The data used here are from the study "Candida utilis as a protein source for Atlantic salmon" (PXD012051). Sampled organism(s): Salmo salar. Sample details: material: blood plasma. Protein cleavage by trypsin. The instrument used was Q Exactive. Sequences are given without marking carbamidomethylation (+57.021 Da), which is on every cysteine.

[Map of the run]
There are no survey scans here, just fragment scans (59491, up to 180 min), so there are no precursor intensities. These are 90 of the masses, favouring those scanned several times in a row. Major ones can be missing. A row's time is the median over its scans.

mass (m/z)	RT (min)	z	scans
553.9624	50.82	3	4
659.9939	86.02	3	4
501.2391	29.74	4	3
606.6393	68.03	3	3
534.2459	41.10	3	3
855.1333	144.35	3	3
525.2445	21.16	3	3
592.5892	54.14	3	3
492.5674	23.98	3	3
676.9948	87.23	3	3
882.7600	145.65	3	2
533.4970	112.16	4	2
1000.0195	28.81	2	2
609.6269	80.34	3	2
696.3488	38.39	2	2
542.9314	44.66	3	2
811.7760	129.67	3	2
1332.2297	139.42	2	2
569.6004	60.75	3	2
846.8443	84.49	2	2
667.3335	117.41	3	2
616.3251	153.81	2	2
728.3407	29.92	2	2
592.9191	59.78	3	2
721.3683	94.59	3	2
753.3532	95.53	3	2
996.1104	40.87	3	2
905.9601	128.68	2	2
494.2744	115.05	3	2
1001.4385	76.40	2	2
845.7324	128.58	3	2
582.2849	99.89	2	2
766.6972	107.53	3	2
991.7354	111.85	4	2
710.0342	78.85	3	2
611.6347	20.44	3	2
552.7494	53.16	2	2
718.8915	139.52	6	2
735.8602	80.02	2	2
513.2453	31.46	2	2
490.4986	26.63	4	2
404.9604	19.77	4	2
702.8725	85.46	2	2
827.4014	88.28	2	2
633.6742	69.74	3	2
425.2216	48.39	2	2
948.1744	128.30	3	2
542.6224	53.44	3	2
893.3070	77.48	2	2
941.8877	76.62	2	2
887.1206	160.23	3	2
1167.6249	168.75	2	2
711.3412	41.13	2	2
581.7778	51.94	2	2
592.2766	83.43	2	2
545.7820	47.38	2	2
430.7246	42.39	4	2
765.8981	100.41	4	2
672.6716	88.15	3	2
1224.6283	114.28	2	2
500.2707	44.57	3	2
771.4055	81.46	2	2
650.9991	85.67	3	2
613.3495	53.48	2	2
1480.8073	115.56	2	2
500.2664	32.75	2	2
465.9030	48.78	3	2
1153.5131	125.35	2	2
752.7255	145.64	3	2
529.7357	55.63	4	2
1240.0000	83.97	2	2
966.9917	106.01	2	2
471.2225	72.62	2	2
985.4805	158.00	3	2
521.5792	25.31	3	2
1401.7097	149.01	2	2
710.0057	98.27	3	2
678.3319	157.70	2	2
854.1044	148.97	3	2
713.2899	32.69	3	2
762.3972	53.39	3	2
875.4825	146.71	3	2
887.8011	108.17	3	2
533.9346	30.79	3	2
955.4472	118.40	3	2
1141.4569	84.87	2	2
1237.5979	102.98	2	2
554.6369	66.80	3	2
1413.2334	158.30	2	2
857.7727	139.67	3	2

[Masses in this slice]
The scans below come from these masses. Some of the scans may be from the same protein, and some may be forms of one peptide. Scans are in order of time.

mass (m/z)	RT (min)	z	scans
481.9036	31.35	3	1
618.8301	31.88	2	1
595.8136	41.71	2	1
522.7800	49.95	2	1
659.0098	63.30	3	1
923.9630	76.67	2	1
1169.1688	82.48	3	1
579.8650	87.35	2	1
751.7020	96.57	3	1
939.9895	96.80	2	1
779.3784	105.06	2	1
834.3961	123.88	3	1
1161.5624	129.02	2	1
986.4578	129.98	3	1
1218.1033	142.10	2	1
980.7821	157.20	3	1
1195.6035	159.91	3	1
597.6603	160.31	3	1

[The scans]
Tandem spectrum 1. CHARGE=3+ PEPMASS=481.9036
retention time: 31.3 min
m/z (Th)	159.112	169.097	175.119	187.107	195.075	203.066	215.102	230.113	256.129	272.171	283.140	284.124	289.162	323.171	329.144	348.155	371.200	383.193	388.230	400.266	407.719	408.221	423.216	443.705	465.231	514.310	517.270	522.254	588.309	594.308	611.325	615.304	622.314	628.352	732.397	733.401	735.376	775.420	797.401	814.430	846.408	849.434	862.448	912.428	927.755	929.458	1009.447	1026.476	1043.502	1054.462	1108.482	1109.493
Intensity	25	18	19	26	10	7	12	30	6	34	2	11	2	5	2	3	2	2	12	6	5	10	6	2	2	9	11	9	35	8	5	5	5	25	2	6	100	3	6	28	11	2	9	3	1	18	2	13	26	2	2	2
Proposed sequence: VDSVNDWNNKPR (99%)
Assigned peaks: 175.12 -> y1 +R, 272.17 -> y2 +P, 400.27 -> y3 +K, 514.31 -> y4 +N, 628.35 -> y5 +N, 814.43 -> y6 +W, 407.72 -> y6++, 929.46 -> y7 +D, 465.23 -> y7++, 1043.50 -> y8 +N, 522.25 -> y8++, 615.30 -> y10++ +SV, 215.10 -> b2 +VD, 611.33 -> y5-NH3, 797.40 -> y6-NH3, 912.43 -> y7-NH3, 1026.48 -> y8-NH3, 284.12 -> b3-H2O, 383.19 -> b4-H2O, 187.11 -> a2, 203.07 -> internal DS, 329.14 -> internal VND
Likely also present: TQFAEVNR (2+), giving 230.11 -> b2, 289.16 -> y2, 388.23 -> y3, 517.27 -> y4, 588.31 -> y5, 735.38 -> y6

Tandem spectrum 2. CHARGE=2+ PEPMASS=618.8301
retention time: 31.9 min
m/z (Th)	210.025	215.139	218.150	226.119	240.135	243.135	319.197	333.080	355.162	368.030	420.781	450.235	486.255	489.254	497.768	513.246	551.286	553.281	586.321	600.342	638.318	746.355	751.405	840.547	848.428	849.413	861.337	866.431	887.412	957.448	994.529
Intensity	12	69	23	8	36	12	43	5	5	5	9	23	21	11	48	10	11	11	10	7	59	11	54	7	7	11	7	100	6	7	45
Proposed sequence: LEKDLSTMTAK (99%)
Assigned peaks: 218.15 -> y2 +AK, 319.20 -> y3 +T, 450.24 -> y4 +M, 551.29 -> y5 +T, 638.32 -> y6 +S, 751.41 -> y7 +L, 866.43 -> y8 +D, 994.53 -> y9 +K, 497.77 -> y9++, 243.14 -> b2 +LE, 486.26 -> b4 +KD, 848.43 -> y8-H2O, 849.41 -> y8-NH3, 489.25 -> y9-NH3++, 553.28 -> y10-H2O++, 215.14 -> a2

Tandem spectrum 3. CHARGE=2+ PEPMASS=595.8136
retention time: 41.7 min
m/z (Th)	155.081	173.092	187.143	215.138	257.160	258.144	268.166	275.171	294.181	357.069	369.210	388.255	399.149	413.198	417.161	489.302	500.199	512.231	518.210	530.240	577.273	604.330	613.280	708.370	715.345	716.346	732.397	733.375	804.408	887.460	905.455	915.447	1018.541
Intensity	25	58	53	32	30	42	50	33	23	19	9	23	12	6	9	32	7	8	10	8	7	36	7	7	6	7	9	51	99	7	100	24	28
Proposed sequence: ATLTAEDTLQK (90%)
Assigned peaks: 275.17 -> y2 +QK, 388.26 -> y3 +L, 489.30 -> y4 +T, 604.33 -> y5 +D, 733.38 -> y6 +E, 804.41 -> y7 +A, 905.46 -> y8 +T, 1018.54 -> y9 +L, 173.09 -> b2 +AT, 257.16 -> y2-H2O, 258.14 -> y2-NH3, 716.35 -> y6-NH3, 155.08 -> b2-H2O, 268.17 -> b3-H2O, 369.21 -> b4-H2O, 187.14 -> internal TL-CO, 215.14 -> internal TL, 417.16 -> internal TAED

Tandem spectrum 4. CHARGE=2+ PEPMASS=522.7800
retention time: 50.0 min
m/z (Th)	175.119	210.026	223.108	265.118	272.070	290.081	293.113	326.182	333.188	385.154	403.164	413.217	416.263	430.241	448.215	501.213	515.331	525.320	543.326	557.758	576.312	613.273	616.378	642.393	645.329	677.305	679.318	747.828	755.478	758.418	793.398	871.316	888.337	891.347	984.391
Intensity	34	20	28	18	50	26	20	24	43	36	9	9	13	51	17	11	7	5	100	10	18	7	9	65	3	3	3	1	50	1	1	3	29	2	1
Proposed sequence: ECLVISPAR (99%)
Assigned peaks: 175.12 -> y1 +R, 430.24 -> y4 +SPA, 543.33 -> y5 +I, 642.39 -> y6 +V, 755.48 -> y7 +L, 290.08 -> b2 +EC, 403.16 -> b3 +L, 326.18 -> y3-NH3, 413.22 -> y4-NH3, 525.32 -> y5-H2O, 272.07 -> b2-H2O, 385.15 -> b3-H2O

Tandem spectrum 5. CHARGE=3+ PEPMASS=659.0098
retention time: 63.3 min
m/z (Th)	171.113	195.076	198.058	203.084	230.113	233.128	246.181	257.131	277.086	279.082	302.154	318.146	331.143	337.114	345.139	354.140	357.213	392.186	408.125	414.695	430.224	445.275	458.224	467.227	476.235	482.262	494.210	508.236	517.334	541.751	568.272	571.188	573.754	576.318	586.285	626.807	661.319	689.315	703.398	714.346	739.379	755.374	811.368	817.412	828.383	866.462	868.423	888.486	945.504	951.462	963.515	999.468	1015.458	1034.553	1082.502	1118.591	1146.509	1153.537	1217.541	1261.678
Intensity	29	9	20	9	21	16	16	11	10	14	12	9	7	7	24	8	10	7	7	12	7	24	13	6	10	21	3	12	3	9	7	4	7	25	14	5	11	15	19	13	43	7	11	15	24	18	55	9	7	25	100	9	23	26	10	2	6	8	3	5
Proposed sequence: TQDLQQNLAPYGEELKK (99%)
Assigned peaks: 517.33 -> y4, 703.40 -> y6 +GE, 866.46 -> y7 +Y, 963.52 -> y8 +P, 482.26 -> y8++, 1034.55 -> y9 +A, 1261.68 -> y11 +NL, 230.11 -> b2 +TQ, 345.14 -> b3 +D, 458.22 -> b4 +L, 586.29 -> b5 +Q, 714.35 -> b6 +Q, 828.38 -> b7 +N, 945.50 -> y8-H2O, 568.27 -> b5-H2O, 318.15 -> internal PYG, 689.32 -> internal PYGEEL
Likely also present: VAMM(ox)EYMAQVK (2+), giving 171.11 -> b2, 246.18 -> y2, 302.15 -> b3, 445.28 -> y4, 576.32 -> y5, 739.38 -> y6, 868.42 -> y7, 1015.46 -> y8, 1217.54 -> y10

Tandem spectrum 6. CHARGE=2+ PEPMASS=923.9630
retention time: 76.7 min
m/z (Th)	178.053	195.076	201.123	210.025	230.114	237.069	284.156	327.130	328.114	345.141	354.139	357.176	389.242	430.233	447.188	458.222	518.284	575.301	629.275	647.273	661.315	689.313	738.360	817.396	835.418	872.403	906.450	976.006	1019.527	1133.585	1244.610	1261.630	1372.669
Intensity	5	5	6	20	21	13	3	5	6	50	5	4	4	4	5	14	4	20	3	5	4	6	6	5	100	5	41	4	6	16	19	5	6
Against scan 5, the neutral mass is about 128.10 Da lighter. The peaks in common include scan 5's b2, b3 and b4. Shifted by that mass: scan 5's y4 to 389.24 (y3 here), y6 to 575.30 (y5 here), y7 to 738.36 (y6 here), y8 to 835.42 (y7 here), y9 to 906.45 (y8 here).
Proposed sequence: TQDLQQNLAPYGEELK (99%)
Assigned peaks: 389.24 -> y3 +ELK, 518.28 -> y4 +E, 575.30 -> y5 +G, 738.36 -> y6 +Y, 835.42 -> y7 +P, 906.45 -> y8 +A, 1019.53 -> y9 +L, 1133.59 -> y10 +N, 1261.63 -> y11 +Q, 230.11 -> b2 +TQ, 345.14 -> b3 +D, 458.22 -> b4 +L, 817.40 -> y7-H2O, 1244.61 -> y11-NH3, 1372.67 -> y12-NH3, 327.13 -> b3-H2O, 328.11 -> b3-NH3, 357.18 -> internal QDL, 447.19 -> internal PYGE, 689.31 -> internal PYGEEL

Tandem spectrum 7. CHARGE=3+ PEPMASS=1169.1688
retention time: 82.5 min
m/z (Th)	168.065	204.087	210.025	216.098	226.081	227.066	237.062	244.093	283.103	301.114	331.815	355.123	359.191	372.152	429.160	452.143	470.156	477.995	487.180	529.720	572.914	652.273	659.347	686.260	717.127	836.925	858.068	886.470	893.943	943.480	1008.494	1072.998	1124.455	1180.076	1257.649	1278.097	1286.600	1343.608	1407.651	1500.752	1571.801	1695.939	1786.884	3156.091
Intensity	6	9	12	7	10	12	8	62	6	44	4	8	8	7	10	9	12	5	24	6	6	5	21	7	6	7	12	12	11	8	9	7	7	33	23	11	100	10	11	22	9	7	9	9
Proposed sequence: unidentified

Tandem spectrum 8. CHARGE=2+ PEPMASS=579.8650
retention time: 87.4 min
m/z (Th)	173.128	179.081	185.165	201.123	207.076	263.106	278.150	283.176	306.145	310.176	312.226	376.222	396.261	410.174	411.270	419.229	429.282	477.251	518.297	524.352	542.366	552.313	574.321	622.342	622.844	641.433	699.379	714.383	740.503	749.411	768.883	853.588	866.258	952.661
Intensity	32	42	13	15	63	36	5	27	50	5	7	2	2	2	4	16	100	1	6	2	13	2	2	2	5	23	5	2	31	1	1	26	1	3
Proposed sequence: (carb)-YVIVVIPGKK (85%)
Assigned peaks: 429.28 -> y4, 542.37 -> y5 +I, 641.43 -> y6 +V, 740.50 -> y7 +V, 853.59 -> y8 +I, 952.66 -> y9 +V, 207.08 -> b1 +(carb)-Y, 306.15 -> b2 +V, 419.23 -> b3 +I, 518.30 -> b4 +V, 411.27 -> y4-H2O, 179.08 -> a1, 278.15 -> a2, 283.18 -> internal PGK, 312.23 -> internal VIV, 396.26 -> internal IPGK

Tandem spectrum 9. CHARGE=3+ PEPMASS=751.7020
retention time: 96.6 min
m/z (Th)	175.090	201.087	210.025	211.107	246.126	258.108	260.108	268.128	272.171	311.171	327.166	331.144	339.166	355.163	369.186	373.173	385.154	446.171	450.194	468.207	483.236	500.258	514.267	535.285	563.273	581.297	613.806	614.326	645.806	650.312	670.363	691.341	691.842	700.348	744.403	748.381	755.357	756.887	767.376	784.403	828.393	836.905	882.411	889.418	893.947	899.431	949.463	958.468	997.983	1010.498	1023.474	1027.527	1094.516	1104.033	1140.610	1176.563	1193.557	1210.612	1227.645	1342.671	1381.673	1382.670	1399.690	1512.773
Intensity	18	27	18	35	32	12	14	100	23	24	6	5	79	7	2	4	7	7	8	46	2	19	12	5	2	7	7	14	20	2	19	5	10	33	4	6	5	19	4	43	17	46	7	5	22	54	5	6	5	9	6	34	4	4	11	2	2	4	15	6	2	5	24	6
Proposed sequence: LN(-nh3)GAEICIGDSLKDNGINNPR (75%)
Assigned peaks: 272.17 -> y2 +PR, 500.26 -> y4 +NN, 670.36 -> y6 +GI, 784.40 -> y7 +N, 899.43 -> y8 +D, 1027.53 -> y9 +K, 514.27 -> y9++, 1140.61 -> y10 +L, 1227.65 -> y11 +S, 614.33 -> y11++, 1342.67 -> y12 +D, 1399.69 -> y13 +G, 700.35 -> y13++, 1512.77 -> y14 +I, 756.89 -> y14++, 836.91 -> y15++ +C, 211.11 -> b2 +LN(-nh3), 268.13 -> b3 +G, 339.17 -> b4 +A, 468.21 -> b5 +E, 581.30 -> b6 +I, 369.19 -> y3-NH3, 767.38 -> y7-NH3, 882.41 -> y8-NH3, 1010.50 -> y9-NH3, 1210.61 -> y11-NH3, 1381.67 -> y13-H2O, 1382.67 -> y13-NH3, 691.34 -> y13-H2O++, 691.84 -> y13-NH3++, 748.38 -> y14-NH3++, 828.39 -> y15-NH3++, 949.46 -> y17-NH3++, 450.19 -> b5-H2O, 311.17 -> a4, 201.09 -> internal AE, 258.11 -> internal GAE, 331.14 -> internal CIG, 373.17 -> internal IGDS, 446.17 -> internal CIGD

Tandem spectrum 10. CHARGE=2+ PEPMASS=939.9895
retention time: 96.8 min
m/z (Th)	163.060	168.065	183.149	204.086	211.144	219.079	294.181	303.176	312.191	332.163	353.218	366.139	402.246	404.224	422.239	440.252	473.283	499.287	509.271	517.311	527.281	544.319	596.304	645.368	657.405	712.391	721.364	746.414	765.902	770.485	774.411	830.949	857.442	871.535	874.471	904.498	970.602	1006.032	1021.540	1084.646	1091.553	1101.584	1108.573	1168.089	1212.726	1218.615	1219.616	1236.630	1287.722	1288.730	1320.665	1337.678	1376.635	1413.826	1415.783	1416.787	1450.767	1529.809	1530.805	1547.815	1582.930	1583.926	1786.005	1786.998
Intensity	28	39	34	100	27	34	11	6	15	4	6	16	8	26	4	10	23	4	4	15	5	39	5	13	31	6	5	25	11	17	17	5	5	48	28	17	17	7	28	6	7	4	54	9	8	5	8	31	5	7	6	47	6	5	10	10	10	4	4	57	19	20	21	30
Proposed sequence: SMIPLTQSFQTQLTQR (99%)
Assigned peaks: 303.18 -> y2 +QR, 404.22 -> y3 +T, 517.31 -> y4 +L, 645.37 -> y5 +Q, 746.41 -> y6 +T, 874.47 -> y7 +Q, 1021.54 -> y8 +F, 1108.57 -> y9 +S, 1236.63 -> y10 +Q, 1337.68 -> y11 +T, 1450.77 -> y12 +L, 1547.82 -> y13 +P, 774.41 -> y13++, 830.95 -> y14++ +I, 219.08 -> b2 +SM, 332.16 -> b3 +I, 857.44 -> y7-NH3, 1091.55 -> y9-NH3, 1218.62 -> y10-H2O, 1529.81 -> y13-H2O, 765.90 -> y13-NH3++, 294.18 -> internal PLT-H2O, 312.19 -> internal PLT, 440.25 -> internal PLTQ, 527.28 -> internal PLTQS, 1530.81 -> y13-H2O isotope

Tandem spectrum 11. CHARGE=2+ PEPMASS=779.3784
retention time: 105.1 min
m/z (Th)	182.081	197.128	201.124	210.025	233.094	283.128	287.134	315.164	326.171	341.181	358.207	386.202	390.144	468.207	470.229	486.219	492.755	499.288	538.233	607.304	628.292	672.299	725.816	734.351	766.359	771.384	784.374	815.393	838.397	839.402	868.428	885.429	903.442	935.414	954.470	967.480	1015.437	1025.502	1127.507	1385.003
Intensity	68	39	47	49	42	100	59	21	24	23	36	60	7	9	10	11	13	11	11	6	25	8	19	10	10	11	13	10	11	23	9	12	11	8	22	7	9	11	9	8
Proposed sequence: ATNVLSDTTVAAMTY (90%)
Assigned peaks: 182.08 -> y1 +Y, 283.13 -> y2 +T, 287.13 -> b3 +ATN, 386.20 -> b4 +V, 499.29 -> b5 +L, 903.44 -> b9, 538.23 -> y5-H2O, 839.40 -> y8-H2O, 885.43 -> b9-H2O, 358.21 -> a4, 201.12 -> internal LS, 233.09 -> internal MT, 315.16 -> internal TNV

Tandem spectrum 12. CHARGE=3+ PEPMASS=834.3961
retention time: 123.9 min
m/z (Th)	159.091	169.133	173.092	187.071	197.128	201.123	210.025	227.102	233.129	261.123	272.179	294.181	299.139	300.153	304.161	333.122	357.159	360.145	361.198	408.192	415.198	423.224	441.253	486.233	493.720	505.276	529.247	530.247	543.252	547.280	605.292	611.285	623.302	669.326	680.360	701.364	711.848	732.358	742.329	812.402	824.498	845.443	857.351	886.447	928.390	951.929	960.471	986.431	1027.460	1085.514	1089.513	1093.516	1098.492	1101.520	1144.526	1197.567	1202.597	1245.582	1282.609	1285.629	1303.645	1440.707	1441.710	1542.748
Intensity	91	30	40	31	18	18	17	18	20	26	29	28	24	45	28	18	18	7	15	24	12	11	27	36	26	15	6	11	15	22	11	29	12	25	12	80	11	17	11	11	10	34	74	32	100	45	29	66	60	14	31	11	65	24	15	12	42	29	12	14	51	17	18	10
Proposed sequence: N(deam)AIWIGGSCTHTLEDINAWWR (95%)
Assigned peaks: 361.20 -> y2 +WR, 547.28 -> y3 +W, 732.36 -> y5 +NA, 845.44 -> y6 +I, 423.22 -> y6++, 960.47 -> y7 +D, 1089.51 -> y8 +E, 1202.60 -> y9 +L, 1303.65 -> y10 +T, 1440.71 -> y11 +H, 951.93 -> y16++, 1101.52 -> y18++ +WI, 187.07 -> b2 +N(deam)A, 300.15 -> b3 +I, 486.23 -> b4 +W, 530.25 -> y3-NH3, 1285.63 -> y10-H2O, 711.85 -> y11-H2O++, 159.09 -> W immonium, 1441.71 -> y11 isotope

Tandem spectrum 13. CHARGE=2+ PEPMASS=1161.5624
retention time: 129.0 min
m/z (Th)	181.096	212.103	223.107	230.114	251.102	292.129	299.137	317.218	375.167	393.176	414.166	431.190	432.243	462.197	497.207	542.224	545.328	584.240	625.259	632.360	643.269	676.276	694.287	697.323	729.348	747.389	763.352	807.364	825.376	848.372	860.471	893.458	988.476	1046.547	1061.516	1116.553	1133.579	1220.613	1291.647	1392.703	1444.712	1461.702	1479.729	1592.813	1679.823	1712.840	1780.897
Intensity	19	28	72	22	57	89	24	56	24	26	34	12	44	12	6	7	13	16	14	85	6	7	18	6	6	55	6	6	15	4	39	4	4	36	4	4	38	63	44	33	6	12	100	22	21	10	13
Proposed sequence: SYYQTSISTASSWLDSIDGLK (99%)
Assigned peaks: 317.22 -> y3 +GLK, 432.24 -> y4 +D, 545.33 -> y5 +I, 632.36 -> y6 +S, 747.39 -> y7 +D, 860.47 -> y8 +L, 1046.55 -> y9 +W, 1133.58 -> y10 +S, 1220.61 -> y11 +S, 1291.65 -> y12 +A, 1392.70 -> y13 +T, 1479.73 -> y14 +S, 1592.81 -> y15 +I, 1780.90 -> y17 +TS, 251.10 -> b2 +SY, 414.17 -> b3 +Y, 542.22 -> b4 +Q, 643.27 -> b5 +T, 1116.55 -> y10-NH3, 1461.70 -> y14-H2O, 625.26 -> b5-H2O, 825.38 -> b7-H2O, 223.11 -> a2, 212.10 -> internal QT-H2O, 230.11 -> internal QT, 292.13 -> internal YQ, 375.17 -> internal YQT-H2O, 393.18 -> internal YQT

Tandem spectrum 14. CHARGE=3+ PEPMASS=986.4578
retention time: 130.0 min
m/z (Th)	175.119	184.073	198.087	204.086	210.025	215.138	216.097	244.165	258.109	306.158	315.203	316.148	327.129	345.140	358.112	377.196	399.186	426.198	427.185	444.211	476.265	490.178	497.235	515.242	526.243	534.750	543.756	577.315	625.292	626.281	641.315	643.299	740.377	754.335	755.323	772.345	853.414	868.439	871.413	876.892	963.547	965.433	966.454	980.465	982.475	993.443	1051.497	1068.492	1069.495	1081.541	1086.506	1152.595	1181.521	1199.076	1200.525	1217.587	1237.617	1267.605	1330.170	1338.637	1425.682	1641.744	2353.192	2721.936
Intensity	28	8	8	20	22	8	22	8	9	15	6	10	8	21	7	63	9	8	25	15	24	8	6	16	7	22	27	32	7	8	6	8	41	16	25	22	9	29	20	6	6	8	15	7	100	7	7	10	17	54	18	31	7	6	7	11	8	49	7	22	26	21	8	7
Proposed sequence: QSEVAQEVNTMVSESADAVNQYTVAMR (99%)
Assigned peaks: 175.12 -> y1 +R, 306.16 -> y2 +M, 377.20 -> y3 +A, 476.27 -> y4 +V, 577.32 -> y5 +T, 740.38 -> y6 +Y, 868.44 -> y7 +Q, 982.48 -> y8 +N, 1081.54 -> y9 +V, 1152.60 -> y10 +A, 1267.61 -> y11 +D, 1338.64 -> y12 +A, 1425.68 -> y13 +S, 1641.74 -> y15 +SE, 216.10 -> b2 +QS, 345.14 -> b3 +E, 444.21 -> b4 +V, 515.24 -> b5 +A, 643.30 -> b6 +Q, 772.35 -> b7 +E, 871.41 -> b8 +V, 1086.51 -> b10 +NT, 965.43 -> y8-NH3, 198.09 -> b2-H2O, 327.13 -> b3-H2O, 426.20 -> b4-H2O, 427.19 -> b4-NH3, 497.24 -> b5-H2O, 625.29 -> b6-H2O, 626.28 -> b6-NH3, 754.34 -> b7-H2O, 755.32 -> b7-NH3, 853.41 -> b8-H2O, 1068.49 -> b10-H2O, 1069.50 -> b10-NH3, 1200.53 -> b11-NH3, 980.47 -> prec-H2O+++, 258.11 -> internal QE, 316.15 -> internal SEV

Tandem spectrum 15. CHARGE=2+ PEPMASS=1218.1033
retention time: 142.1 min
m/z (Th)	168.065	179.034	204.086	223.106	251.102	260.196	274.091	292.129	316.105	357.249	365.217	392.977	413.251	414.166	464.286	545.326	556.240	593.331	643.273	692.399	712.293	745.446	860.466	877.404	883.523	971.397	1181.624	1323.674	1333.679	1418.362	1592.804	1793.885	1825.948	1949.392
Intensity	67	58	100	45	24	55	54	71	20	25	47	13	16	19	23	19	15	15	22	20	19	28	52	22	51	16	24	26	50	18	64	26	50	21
Relative to scan 13, the neutral mass is about 113.08 Da heavier. Recurring here: scan 13's b2, b3 and b5. Shifted by that mass: that scan's y4 to 545.33 (y5 here), y6 to 745.45 (y7 here), y7 to 860.47 (y8 here), y11 to 1333.68 (y12 here), y14 to 1592.80 (y15 here).
Proposed sequence: SYYQTSISTASSWLDSIDGLKL (90%)
Assigned peaks: 260.20 -> y2 +KL, 545.33 -> y5 +DGL, 745.45 -> y7 +SI, 860.47 -> y8 +D, 1333.68 -> y12, 1592.80 -> y15 +STA, 251.10 -> b2 +SY, 414.17 -> b3 +Y, 643.27 -> b5 +QT, 712.29 -> b6-H2O, 223.11 -> a2, 556.24 -> internal YYQT

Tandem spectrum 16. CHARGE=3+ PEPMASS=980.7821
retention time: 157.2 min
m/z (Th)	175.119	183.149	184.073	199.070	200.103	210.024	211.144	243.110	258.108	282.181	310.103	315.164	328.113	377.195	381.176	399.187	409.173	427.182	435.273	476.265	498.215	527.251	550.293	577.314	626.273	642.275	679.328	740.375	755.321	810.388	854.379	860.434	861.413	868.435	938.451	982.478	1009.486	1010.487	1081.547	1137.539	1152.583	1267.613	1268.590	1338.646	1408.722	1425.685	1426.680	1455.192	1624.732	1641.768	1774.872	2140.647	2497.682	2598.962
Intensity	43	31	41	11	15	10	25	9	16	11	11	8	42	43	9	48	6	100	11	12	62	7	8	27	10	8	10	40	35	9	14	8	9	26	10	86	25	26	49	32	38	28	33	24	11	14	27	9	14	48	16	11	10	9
Against scan 14, this peptide measures about 17.03 Da lighter. Recurring here: that scan's y7, y8, y9, y10, y11, y12, y13 and y15. Shifted by that mass: scan 14's b2 to 199.07, b3 to 328.11, b4 to 427.18, b5 to 498.22, b6 to 626.27.
Proposed sequence: (pyro)-QSEVAQEVNTMVSESADAVNQYTVAMR (99%)
Assigned peaks: 175.12 -> y1 +R, 377.20 -> y3 +AM, 476.27 -> y4 +V, 577.31 -> y5 +T, 740.38 -> y6 +Y, 868.44 -> y7 +Q, 982.48 -> y8 +N, 1081.55 -> y9 +V, 1152.58 -> y10 +A, 1267.61 -> y11 +D, 1338.65 -> y12 +A, 1425.69 -> y13 +S, 1641.77 -> y15 +SE, 199.07 -> b2 +(pyro)-QS, 328.11 -> b3 +E, 427.18 -> b4 +V, 498.22 -> b5 +A, 626.27 -> b6 +Q, 755.32 -> b7 +E, 854.38 -> b8 +V, 1624.73 -> y15-NH3, 310.10 -> b3-H2O, 409.17 -> b4-H2O, 399.19 -> a4, 200.10 -> internal AQ, 243.11 -> internal NQ, 258.11 -> internal QE, 315.16 -> internal VNT

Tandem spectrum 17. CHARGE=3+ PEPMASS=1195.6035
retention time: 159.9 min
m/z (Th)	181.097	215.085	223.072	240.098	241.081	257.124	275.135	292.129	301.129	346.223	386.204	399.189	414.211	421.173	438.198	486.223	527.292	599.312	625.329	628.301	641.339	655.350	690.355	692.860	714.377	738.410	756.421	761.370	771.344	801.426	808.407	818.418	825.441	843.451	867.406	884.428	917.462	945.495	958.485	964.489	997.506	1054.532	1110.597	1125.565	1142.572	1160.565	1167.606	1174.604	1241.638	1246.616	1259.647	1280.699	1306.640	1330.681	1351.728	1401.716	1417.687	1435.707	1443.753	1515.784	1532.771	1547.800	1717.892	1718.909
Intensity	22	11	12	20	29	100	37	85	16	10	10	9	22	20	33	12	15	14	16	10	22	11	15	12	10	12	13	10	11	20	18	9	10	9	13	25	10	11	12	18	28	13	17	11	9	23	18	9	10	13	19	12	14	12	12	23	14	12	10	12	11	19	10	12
Proposed sequence: EKATNVLSDTTVAAMTYAGILQDQVYHILYQQ (90%)
Assigned peaks: 275.14 -> y2 +QQ, 438.20 -> y3 +Y, 801.43 -> y6 +HIL, 964.49 -> y7 +Y, 1306.64 -> y10 +DQV, 1717.89 -> y14, 756.42 -> b7, 843.45 -> b8 +S, 958.49 -> b9 +D, 1259.65 -> b12 +TTV, 1330.68 -> b13 +A, 1401.72 -> b14 +A, 1532.77 -> b15 +M, 257.12 -> y2-H2O, 421.17 -> y3-NH3, 1417.69 -> y11-NH3, 625.33 -> b6-H2O, 738.41 -> b7-H2O, 825.44 -> b8-H2O, 1142.57 -> b11-H2O, 1241.64 -> b12-H2O, 808.41 -> b16-H2O++, 292.13 -> internal YAG, 386.20 -> internal ATNV, 414.21 -> internal YHI, 1718.91 -> y14 isotope

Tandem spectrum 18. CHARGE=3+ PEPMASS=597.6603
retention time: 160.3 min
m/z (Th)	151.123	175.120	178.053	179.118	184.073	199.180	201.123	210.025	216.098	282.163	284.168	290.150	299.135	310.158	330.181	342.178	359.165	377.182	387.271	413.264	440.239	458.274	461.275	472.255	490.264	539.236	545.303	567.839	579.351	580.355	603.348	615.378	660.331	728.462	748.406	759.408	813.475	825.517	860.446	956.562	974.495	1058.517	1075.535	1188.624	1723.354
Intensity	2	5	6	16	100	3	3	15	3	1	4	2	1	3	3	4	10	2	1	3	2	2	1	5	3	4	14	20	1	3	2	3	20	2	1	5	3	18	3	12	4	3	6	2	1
Proposed sequence: (carb)-VFSIIITNTVDSVPSR (85%)
Assigned peaks: 175.12 -> y1 +R, 458.27 -> y4 +VPS, 545.30 -> y5 +S, 660.33 -> y6 +D, 759.41 -> y7 +V, 860.45 -> y8 +T, 974.50 -> y9 +N, 1075.54 -> y10 +T, 1188.62 -> y11 +I, 290.15 -> b2 +(carb)-VF, 377.18 -> b3 +S, 490.26 -> b4 +I, 603.35 -> b5 +I, 342.18 -> y3-NH3, 1058.52 -> y10-NH3, 359.17 -> b3-H2O, 472.26 -> b4-H2O, 461.28 -> internal FSII

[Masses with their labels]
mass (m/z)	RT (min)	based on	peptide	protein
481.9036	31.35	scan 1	VDSVNDWNNKPR	Vascular cell adhesion protein 1-like isoform X1 (A0ABM3CJ42)
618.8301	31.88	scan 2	LEKDLSTMTAK	APOA4
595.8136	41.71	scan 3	ATLTAEDTLQK	APOA4
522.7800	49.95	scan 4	ECLVISPAR	Vascular cell adhesion protein 1-like isoform X1 (A0ABM3CJ42)
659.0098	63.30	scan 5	TQDLQQNLAPYGEELKK	APOA4
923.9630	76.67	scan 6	TQDLQQNLAPYGEELK	APOA4
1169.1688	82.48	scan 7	not assigned	-
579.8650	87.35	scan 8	(carb)-YVIVVIPGKK	Uncharacterized protein isoform X1 (A0A1S3NSH8)
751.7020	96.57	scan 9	LN(-nh3)GAEICIGDSLKDNGINNPR (uncertain)	Uncharacterized protein isoform X1 (A0A1S3NSH8), if the peptide is right
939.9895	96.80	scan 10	SMIPLTQSFQTQLTQR	APOA4
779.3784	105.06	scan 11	ATNVLSDTTVAAMTY	Apolipoprotein C-II (A0A1S3RXS9)
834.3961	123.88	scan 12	N(deam)AIWIGGSCTHTLEDINAWWR	Uncharacterized protein isoform X1 (A0A1S3NSH8)
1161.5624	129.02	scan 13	SYYQTSISTASSWLDSIDGLK	Apolipoprotein C-II (A0A1S3RXS9)
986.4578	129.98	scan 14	QSEVAQEVNTMVSESADAVNQYTVAMR	APOA4
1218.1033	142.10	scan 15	SYYQTSISTASSWLDSIDGLKL	Apolipoprotein C-II (A0A1S3RXS9)
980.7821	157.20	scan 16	(pyro)-QSEVAQEVNTMVSESADAVNQYTVAMR	APOA4
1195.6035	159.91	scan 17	EKATNVLSDTTVAAMTYAGILQDQVYHILYQQ	Apolipoprotein C-II (A0A1S3RXS9)
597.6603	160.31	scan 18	(carb)-VFSIIITNTVDSVPSR	Uncharacterized protein isoform X1 (A0A1S3NSH8)

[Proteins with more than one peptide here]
- Scans 1 and 4: 2 peptides of Vascular cell adhesion protein 1-like isoform X1 (LOC106595424, A0ABM3CJ42). These scans cover residues 22-30 and 74-85 of its 330 residues.
- Scans 2, 3, 5, 6, 10, 14 and 16: 6 peptides of Apolipoprotein A-IV (APOA4, B5XCQ3). These scans cover residues 43-53, 56-82, 107-117 and 199-231 of its 255 residues.
- Scans 8, 12 and 18: 3 peptides of Uncharacterized protein isoform X1 (LOC106581121, A0A1S3NSH8). These scans cover residues 209-229, 238-253 and 298-307 of its 330 residues. Scan 9 may belong here too.
- Scans 11, 13, 15 and 17: 4 peptides of Apolipoprotein C-II (LOC106605686, A0A1S3RXS9). These scans cover residues 127-148 and 150-181 of its 181 residues.